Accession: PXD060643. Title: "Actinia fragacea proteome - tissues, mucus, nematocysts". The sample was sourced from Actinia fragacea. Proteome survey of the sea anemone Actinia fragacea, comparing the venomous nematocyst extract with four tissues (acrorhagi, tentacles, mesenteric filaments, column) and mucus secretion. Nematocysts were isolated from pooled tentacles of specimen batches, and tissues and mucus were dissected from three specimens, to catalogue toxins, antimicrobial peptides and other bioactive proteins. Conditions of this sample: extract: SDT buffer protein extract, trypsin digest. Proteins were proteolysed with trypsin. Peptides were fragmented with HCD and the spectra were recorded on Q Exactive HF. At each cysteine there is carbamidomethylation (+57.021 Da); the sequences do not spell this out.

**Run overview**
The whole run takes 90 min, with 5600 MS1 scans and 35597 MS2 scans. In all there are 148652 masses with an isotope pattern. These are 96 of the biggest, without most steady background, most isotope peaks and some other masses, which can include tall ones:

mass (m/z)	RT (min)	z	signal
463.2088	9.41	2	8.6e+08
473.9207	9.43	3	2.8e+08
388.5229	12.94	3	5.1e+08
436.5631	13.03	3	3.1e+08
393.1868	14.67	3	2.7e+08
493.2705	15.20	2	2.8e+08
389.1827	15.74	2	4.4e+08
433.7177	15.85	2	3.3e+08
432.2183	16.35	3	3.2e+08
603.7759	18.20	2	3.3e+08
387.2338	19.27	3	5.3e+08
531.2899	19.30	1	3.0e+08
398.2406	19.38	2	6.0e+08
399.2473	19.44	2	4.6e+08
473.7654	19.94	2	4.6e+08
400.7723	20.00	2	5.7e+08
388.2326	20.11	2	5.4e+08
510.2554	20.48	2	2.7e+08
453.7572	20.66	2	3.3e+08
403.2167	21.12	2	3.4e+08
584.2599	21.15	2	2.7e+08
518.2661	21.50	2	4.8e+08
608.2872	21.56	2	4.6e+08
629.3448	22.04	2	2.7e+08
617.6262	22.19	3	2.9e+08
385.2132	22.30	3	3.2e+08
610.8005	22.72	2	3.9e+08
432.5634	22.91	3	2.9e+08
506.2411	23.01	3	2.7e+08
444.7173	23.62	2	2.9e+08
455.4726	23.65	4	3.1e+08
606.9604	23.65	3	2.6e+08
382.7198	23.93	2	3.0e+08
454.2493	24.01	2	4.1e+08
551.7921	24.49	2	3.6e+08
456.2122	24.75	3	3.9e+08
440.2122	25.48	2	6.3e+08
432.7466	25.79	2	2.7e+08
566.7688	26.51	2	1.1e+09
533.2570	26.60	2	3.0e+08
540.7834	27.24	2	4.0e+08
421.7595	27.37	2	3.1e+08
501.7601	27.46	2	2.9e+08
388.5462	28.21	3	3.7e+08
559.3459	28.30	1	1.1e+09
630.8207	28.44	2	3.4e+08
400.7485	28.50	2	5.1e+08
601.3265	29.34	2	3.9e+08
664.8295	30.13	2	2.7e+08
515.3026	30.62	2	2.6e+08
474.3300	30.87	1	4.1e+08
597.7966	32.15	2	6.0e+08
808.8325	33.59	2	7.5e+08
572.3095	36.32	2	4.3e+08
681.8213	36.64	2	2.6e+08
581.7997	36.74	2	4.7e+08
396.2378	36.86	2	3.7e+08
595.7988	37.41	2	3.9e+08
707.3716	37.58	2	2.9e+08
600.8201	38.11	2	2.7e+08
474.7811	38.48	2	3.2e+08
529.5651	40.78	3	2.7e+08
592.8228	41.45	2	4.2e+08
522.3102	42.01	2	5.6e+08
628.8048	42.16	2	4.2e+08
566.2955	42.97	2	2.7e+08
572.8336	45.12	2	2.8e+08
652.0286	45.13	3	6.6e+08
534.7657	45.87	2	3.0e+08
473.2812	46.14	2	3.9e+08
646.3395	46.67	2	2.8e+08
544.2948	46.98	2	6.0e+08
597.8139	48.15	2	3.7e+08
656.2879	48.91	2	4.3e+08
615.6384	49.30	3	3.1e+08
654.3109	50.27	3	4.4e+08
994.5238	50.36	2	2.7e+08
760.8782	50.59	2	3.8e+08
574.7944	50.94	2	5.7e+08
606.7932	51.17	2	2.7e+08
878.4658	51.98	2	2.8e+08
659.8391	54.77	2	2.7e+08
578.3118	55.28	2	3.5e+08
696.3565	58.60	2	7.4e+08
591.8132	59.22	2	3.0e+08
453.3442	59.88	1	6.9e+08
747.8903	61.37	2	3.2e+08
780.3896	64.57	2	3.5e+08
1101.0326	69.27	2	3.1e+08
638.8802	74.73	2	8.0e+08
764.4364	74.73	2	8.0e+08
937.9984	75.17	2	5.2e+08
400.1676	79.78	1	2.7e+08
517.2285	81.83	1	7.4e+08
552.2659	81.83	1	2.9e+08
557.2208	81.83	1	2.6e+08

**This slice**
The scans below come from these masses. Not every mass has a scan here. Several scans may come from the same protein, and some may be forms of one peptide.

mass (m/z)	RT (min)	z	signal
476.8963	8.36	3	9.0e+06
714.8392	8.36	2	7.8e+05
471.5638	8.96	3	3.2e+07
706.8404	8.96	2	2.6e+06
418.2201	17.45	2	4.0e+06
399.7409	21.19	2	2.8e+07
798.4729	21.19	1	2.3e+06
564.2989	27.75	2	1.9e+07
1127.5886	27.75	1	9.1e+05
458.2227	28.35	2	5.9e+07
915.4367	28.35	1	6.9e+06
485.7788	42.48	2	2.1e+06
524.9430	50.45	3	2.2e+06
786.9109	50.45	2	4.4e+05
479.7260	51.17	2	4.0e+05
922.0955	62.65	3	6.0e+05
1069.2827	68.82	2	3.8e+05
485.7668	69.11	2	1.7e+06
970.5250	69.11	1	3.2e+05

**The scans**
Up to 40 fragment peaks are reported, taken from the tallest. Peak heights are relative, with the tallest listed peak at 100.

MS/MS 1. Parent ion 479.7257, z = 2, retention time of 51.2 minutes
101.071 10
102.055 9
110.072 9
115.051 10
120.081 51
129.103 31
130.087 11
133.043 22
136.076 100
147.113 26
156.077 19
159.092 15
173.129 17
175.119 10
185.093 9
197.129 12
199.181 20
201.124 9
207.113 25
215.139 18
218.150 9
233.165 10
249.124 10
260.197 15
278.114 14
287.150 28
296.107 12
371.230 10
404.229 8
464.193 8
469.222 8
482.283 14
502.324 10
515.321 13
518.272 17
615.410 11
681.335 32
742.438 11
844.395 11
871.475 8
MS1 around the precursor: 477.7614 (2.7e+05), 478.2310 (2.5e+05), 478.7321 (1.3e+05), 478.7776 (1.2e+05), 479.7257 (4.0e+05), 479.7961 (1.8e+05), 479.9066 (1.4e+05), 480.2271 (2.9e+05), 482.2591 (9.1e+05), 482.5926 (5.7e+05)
First choice: (carb)-AYYNWAK - 0.85
Ions assigned: b1 115.051; y1-H2O 129.103; y1-NH3 130.087; imm. Y 136.076; y1 147.113; imm. W 159.092; y2-NH3 201.124; y2 218.150; b2 278.114; y3 404.229; int. YNW 464.193; y4 518.272; y5 681.335; y6 844.395

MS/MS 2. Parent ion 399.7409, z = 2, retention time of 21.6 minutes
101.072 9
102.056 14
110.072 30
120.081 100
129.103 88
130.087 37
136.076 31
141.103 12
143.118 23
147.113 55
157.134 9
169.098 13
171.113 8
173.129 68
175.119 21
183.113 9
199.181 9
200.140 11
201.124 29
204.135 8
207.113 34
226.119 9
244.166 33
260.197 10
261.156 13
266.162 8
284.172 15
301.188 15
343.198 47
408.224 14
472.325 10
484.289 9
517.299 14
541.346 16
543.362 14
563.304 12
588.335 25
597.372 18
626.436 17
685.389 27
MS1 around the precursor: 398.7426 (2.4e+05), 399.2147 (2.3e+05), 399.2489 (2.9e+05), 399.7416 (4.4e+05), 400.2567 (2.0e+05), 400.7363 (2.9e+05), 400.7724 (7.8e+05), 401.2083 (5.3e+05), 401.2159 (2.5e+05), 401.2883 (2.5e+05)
First choice: IPALAGEK - 0.98
Ions assigned: imm. E 102.056; y1-H2O 129.103; y1-NH3 130.087; y1 147.113; y7++ 343.198; y5 517.299; y6 588.335; y7 685.389

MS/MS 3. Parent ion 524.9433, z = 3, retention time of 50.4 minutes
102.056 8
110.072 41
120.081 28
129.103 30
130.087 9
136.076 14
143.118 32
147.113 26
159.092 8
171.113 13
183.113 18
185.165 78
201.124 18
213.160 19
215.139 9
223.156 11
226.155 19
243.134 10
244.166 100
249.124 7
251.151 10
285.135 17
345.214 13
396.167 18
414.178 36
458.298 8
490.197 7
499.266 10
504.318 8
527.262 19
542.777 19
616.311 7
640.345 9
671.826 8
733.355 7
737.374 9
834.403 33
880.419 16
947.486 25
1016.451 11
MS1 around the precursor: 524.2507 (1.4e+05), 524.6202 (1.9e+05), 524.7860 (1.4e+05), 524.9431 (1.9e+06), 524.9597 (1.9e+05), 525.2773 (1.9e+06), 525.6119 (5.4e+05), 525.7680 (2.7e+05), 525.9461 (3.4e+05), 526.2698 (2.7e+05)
First choice: VLEFHITCDLTPK - 0.99
Ions assigned: imm. E 102.056; imm. H 110.072; imm. F 120.081; y1-H2O 129.103; y1-NH3 130.087; y1 147.113; a2 185.165; b2 213.160; int. IT 215.139; int. HI-CO 223.156; y2-H2O 226.155; int. LE 243.134; y2 244.166; int. HI 251.151; int. FH 285.135; y3 345.214; int. EFH-H2O 396.167; int. EFH 414.178; y4 458.298; int. ITCD 490.197; int. FHIT 499.266; int. LEFH 527.262; y9++ 542.777; y10++ 616.311; y11-H2O++ 671.826; y6 733.355; y12++ 737.374; y7 834.403; y8 947.486

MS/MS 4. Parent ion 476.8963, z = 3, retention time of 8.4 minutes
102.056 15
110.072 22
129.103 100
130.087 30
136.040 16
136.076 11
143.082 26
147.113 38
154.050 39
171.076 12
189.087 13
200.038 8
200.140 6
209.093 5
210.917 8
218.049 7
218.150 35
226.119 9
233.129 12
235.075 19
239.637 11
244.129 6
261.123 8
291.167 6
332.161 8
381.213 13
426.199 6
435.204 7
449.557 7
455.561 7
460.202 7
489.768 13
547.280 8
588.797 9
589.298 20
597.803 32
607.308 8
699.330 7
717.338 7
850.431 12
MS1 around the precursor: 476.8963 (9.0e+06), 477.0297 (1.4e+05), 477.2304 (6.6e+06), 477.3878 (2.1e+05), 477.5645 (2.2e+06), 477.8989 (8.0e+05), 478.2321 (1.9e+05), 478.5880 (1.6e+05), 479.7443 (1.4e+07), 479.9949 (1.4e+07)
First choice: SM(ox)TDKDKEPYAK - 0.99
Ions assigned: imm. E 102.056; y1-H2O 129.103; y1-NH3 130.087; imm. Y 136.076; y1 147.113; b2-CH4SO 171.076; y2-H2O 200.140; y2 218.150; int. PY-CO 233.129; b2 235.075; y4++ 239.637; int. DK 244.129; int. PY 261.123; int. PYA 332.161; y3 381.213; precursor-CH4SO+++ 455.561; int. TDKD 460.202; y8++ 489.768; y9++ 547.280; y10-H2O++ 588.797; y5-H2O 589.298; y10++ 597.803; y5 607.308; y7 850.431

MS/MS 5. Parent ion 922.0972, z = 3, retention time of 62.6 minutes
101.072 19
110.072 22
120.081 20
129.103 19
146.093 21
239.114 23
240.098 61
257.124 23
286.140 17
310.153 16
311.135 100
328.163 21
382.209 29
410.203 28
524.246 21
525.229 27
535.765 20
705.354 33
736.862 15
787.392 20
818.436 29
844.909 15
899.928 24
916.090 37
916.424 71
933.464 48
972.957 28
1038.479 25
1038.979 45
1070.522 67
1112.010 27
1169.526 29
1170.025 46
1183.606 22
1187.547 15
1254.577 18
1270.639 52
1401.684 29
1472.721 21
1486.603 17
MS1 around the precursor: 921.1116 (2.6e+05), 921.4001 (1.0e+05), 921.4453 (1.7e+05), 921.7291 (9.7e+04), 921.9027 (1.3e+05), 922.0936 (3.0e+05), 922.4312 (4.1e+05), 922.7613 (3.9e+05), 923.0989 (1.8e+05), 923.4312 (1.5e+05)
First choice: QQAVDFMEQNTAMSLHDINSEVTR - 0.99
Ions assigned: a1 101.072; imm. H 110.072; imm. F 120.081; b2-H2O 239.114; b2-NH3 240.098; b2 257.124; int. AVD 286.140; b3-H2O 310.153; b3-NH3 311.135; b3 328.163; b4-NH3 410.203; b5-H2O 524.246; b5-NH3 525.229; y9++ 535.765; y6 705.354; y13++ 736.862; y14++ 787.392; y7 818.436; y16-NH3++ 899.928; precursor-H2O+++ 916.090; precursor-H2O+++ 13C 916.424; y8 933.464; y17++ 972.957; y18++ 1038.479; y18++ 13C 1038.979; y9 1070.522; y19++ 1112.010; y20++ 1169.526; y20++ 13C 1170.025; y10 1183.606; y22++ 1254.577; y11 1270.639; y12 1401.684; y13 1472.721

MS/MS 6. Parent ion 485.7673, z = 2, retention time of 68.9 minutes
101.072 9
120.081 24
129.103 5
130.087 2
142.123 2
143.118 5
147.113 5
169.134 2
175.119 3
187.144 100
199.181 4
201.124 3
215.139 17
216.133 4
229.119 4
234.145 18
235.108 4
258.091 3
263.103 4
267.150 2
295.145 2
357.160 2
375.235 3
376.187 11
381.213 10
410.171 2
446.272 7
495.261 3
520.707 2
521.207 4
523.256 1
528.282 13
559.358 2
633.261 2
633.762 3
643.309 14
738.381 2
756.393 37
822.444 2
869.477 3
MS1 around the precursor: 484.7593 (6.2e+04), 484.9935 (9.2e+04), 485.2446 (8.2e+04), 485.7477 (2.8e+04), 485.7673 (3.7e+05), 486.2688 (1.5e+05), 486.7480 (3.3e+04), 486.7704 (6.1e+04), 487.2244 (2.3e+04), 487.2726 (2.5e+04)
First choice: TLLDFFSK - 0.99
Ions assigned: imm. F 120.081; y1-H2O 129.103; y1-NH3 130.087; y1 147.113; a2 187.144; int. LD-CO 201.124; b2 215.139; y2-H2O 216.133; int. LD 229.119; y2 234.145; int. FS 235.108; int. DF 263.103; int. FF-CO 267.150; int. FF 295.145; int. LDF 376.187; y3 381.213; int. DFF 410.171; int. LDFF 523.256; y4 528.282; y5 643.309; y6-H2O 738.381; y6 756.393; y7 869.477

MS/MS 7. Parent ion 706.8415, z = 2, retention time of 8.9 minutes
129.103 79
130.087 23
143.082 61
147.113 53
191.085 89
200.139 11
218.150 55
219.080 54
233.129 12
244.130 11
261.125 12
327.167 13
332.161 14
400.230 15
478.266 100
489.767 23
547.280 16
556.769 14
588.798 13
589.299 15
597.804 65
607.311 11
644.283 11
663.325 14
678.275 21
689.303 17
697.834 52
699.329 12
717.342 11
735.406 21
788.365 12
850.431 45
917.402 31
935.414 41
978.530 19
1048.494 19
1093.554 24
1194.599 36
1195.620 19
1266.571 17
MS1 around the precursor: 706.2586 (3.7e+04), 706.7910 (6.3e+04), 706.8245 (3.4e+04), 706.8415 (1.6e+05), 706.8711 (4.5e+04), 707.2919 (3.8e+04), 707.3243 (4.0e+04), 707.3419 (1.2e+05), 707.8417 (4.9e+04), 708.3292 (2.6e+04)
Against scan 4, this peptide measures about 16.00 Da lighter. The peaks in common include scan 4's y1, y2, y5, y7, y8++, y9++ and y10++. Shifted by that mass: that scan's b2 to 219.080.
First choice: SMTDKDKEPYAK - 0.99
Ions assigned: y1-H2O 129.103; y1-NH3 130.087; y1 147.113; a2 191.085; y2-H2O 200.139; y2 218.150; b2 219.080; int. PY-CO 233.129; int. DK 244.130; int. PY 261.125; int. PYA 332.161; y4 478.266; y8++ 489.767; y9++ 547.280; y10-H2O++ 588.798; y5-H2O 589.299; y10++ 597.804; y5 607.311; y11++ 663.325; b6 678.275; precursor-H2O++ 697.834; y6 735.406; b7-H2O 788.365; y7 850.431; b8-H2O 917.402; b8 935.414; y8 978.530; y9 1093.554; y10 1194.599; b11 1266.571

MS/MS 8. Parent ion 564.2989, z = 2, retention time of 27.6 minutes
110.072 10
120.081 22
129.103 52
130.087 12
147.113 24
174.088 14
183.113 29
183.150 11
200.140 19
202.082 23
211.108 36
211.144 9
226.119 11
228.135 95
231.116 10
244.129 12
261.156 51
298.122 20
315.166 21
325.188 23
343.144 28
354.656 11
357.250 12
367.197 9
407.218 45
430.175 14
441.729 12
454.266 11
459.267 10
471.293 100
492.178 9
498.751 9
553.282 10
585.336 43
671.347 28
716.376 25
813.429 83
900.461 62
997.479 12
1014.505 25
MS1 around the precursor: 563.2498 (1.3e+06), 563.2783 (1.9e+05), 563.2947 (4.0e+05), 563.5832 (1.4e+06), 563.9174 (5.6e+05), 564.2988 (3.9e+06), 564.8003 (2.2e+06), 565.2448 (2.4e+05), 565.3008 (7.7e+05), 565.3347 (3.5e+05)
First choice: INSPMNPINK - 0.99
Ions assigned: y1-H2O 129.103; y1-NH3 130.087; y1 147.113; int. NS-CO 174.088; int. PI-CO 183.150; a2 200.140; int. NS 202.082; b2-NH3 211.108; int. PI 211.144; b2 228.135; y2-NH3 244.129; y2 261.156; b3 315.166; int. NPI 325.188; int. PMN 343.144; y7++ 407.218; int. NSPM 430.175; y8-H2O++ 441.729; y4-NH3 454.266; y4 471.293; y9-H2O++ 498.751; int. PMNPI 553.282; y5 585.336; y6 716.376; y7 813.429; y8 900.461; y9-NH3 997.479; y9 1014.505

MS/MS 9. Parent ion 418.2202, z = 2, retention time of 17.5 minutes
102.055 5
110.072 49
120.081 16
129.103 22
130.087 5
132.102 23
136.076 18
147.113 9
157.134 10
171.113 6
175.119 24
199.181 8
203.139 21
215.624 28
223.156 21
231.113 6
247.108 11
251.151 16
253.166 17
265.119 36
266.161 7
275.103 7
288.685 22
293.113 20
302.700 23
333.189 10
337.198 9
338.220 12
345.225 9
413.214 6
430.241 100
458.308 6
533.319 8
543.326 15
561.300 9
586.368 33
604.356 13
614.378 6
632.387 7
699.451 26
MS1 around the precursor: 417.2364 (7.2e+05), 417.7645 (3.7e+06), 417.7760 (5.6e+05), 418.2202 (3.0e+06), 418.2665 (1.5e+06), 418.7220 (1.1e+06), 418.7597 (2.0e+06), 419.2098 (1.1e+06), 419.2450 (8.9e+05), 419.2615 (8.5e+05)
First choice: EYIPASR - 0.95
Ions assigned: a1 102.055; imm. Y 136.076; y1 175.119; y4++ 215.624; a2 265.119; b2-H2O 275.103; b2 293.113; y3 333.189; y4-NH3 413.214; y4 430.241; y5 543.326

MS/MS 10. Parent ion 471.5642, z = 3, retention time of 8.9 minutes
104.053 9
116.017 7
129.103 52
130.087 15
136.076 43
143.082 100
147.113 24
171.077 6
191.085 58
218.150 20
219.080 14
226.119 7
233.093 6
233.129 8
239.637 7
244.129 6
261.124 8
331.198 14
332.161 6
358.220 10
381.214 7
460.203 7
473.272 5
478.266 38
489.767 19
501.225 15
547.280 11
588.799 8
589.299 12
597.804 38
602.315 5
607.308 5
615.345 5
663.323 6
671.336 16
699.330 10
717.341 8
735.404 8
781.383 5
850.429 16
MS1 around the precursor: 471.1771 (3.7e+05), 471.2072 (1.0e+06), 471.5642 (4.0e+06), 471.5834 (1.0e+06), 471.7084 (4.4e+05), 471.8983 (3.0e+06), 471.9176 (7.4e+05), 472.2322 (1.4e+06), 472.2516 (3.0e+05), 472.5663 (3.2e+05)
Same neutral mass as scan 7, at another charge and at about the same time. Shared peaks include that scan's y4, y5, y6, y7, y8++, y9++, y10++ and y11++.
First choice: SMTDKDKEPYAK - 0.99
Ions assigned: imm. M 104.053; y1-H2O 129.103; y1-NH3 130.087; imm. Y 136.076; y1 147.113; a2 191.085; y2 218.150; b2 219.080; int. PY-CO 233.129; y4++ 239.637; int. DK 244.129; int. PY 261.124; int. PYA 332.161; y3 381.214; int. TDKD 460.203; y4 478.266; y8++ 489.767; y9++ 547.280; y10-H2O++ 588.799; y5-H2O 589.299; y10++ 597.804; y5 607.308; y11++ 663.323; y6 735.404; y7 850.429

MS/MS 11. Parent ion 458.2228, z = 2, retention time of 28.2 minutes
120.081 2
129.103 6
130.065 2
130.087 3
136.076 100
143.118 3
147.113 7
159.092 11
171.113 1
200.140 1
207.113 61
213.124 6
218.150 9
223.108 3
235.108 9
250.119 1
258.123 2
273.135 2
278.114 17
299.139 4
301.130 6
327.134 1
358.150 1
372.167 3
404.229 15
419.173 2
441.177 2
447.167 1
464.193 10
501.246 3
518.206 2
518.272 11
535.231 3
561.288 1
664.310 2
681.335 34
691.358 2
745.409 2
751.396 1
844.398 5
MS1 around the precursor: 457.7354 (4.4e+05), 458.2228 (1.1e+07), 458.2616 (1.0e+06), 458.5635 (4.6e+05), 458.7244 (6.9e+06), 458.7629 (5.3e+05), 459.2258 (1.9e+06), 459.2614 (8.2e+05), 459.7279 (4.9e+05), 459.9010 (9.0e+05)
Relative to scan 1, the neutral mass is about 43.01 Da lighter. Recurring here: scan 1's y1, y2, y3, y4, y5 and y6. Shifted by that mass: that scan's b2 to 235.108.
First choice: AYYNWAK - 0.99
Ions assigned: y1-H2O 129.103; y1-NH3 130.087; imm. Y 136.076; y1 147.113; imm. W 159.092; y2-H2O 200.140; a2 207.113; y2 218.150; b2 235.108; int. YN-CO 250.119; int. WA 258.123; int. NW-CO 273.135; int. YN 278.114; int. YY-CO 299.139; int. NW 301.130; int. YY 327.134; int. NWA 372.167; y3 404.229; int. YYN 441.177; int. YNW 464.193; y4-NH3 501.246; y4 518.272; int. YNWA 535.231; y5-NH3 664.310; y5 681.335; y6 844.398

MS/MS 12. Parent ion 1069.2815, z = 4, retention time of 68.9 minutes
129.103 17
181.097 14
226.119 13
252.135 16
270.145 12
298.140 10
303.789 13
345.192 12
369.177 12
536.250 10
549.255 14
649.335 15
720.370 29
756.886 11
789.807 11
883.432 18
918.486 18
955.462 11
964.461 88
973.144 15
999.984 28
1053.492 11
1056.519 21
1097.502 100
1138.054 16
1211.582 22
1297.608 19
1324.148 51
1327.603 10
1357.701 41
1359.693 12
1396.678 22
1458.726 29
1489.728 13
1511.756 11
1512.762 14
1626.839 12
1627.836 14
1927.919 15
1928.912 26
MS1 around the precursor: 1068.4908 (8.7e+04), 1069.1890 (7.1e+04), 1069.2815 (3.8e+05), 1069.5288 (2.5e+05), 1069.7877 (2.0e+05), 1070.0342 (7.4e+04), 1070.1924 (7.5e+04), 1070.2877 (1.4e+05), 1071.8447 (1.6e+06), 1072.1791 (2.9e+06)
First choice: AKFEVIETPAEAAPTAPGAFYLAPPEDGSRPGTFYVNTYK selected as M+1 - 0.60
Ions assigned: y1-H2O 129.103; int. APG 226.119; int. TPA-H2O 252.135; int. TPA 270.145; int. PAE 298.140; int. PAEA 369.177; int. PGAFY 536.250; int. PGAFYL 649.335; b8 918.486; y17-H2O++ 955.462; y17++ 964.461; y18++ 999.984; y19++ 1056.519; y20++ 1138.054; y21++ 1211.582; y24++ 1324.148; b13 1357.701; y27++ 1458.726; y13 1489.728; b16 1626.839; b16 13C 1627.836; y17 1927.919; y17 13C 1928.912

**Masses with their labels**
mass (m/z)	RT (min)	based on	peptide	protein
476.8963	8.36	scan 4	SM(ox)TDKDKEPYAK	High mobility group protein B1-like isoform X1 (A0A6P8HBL0)
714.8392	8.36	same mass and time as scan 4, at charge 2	SM(ox)TDKDKEPYAK	High mobility group protein B1-like isoform X1 (A0A6P8HBL0)
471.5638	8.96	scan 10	SMTDKDKEPYAK	High mobility group protein B1-like isoform X1 (A0A6P8HBL0)
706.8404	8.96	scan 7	SMTDKDKEPYAK	High mobility group protein B1-like isoform X1 (A0A6P8HBL0)
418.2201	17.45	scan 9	EYIPASR	Uncharacterized protein LOC116308747 (A0A6P8J5U4)
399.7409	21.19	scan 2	IPALAGEK	High mobility group protein B1-like isoform X1 (A0A6P8HBL0)
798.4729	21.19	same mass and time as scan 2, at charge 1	IPALAGEK	High mobility group protein B1-like isoform X1 (A0A6P8HBL0)
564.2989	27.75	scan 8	INSPMNPINK	Endothelin-converting enzyme 1-like isoform X1 (A0A6P8HWF2)
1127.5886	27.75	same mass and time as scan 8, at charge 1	INSPMNPINK	Endothelin-converting enzyme 1-like isoform X1 (A0A6P8HWF2)
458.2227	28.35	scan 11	AYYNWAK	Endothelin-converting enzyme 1-like isoform X1 (A0A6P8HWF2)
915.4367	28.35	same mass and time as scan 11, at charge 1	AYYNWAK	Endothelin-converting enzyme 1-like isoform X1 (A0A6P8HWF2)
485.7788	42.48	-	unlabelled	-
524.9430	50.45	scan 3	VLEFHITCDLTPK	Uncharacterized protein LOC116308747 (A0A6P8J5U4)
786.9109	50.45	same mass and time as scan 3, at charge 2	VLEFHITCDLTPK	Uncharacterized protein LOC116308747 (A0A6P8J5U4)
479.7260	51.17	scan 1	(carb)-AYYNWAK	Endothelin-converting enzyme 1-like isoform X1 (A0A6P8HWF2)
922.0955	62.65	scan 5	QQAVDFMEQNTAMSLHDINSEVTR	Uncharacterized protein LOC116308747 (A0A6P8J5U4)
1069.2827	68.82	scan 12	AKFEVIETPAEAAPTAPGAFYLAPPEDGSRPGTFYVNTYK selected as M+1 (uncertain)	Uncharacterized protein LOC116308747 (A0A6P8J5U4), if the peptide is right
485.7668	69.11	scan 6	TLLDFFSK	Uncharacterized protein LOC116308747 (A0A6P8J5U4)
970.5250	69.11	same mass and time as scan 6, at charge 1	TLLDFFSK	Uncharacterized protein LOC116308747 (A0A6P8J5U4)

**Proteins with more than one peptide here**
- Scans 1, 8 and 11: 2 peptides of Endothelin-converting enzyme 1-like isoform X1 (LOC116293597, A0A6P8HWF2, Actinia tenebrosa). These scans cover residues 438-444 and 515-524 of its 535 residues.
- Scans 2, 4, 7 and 10: 2 peptides of High mobility group protein B1-like isoform X1 (LOC116287348, A0A6P8HBL0, Actinia tenebrosa). These scans cover residues 174-181 and 184-195 of its 258 residues.
- Scans 3, 5, 6 and 9: 4 peptides of Uncharacterized protein LOC116308747 (LOC116308747, A0A6P8J5U4, Actinia tenebrosa). These scans cover residues 57-71, 89-101 and 328-351 of its 418 residues. Scan 12 may belong here too.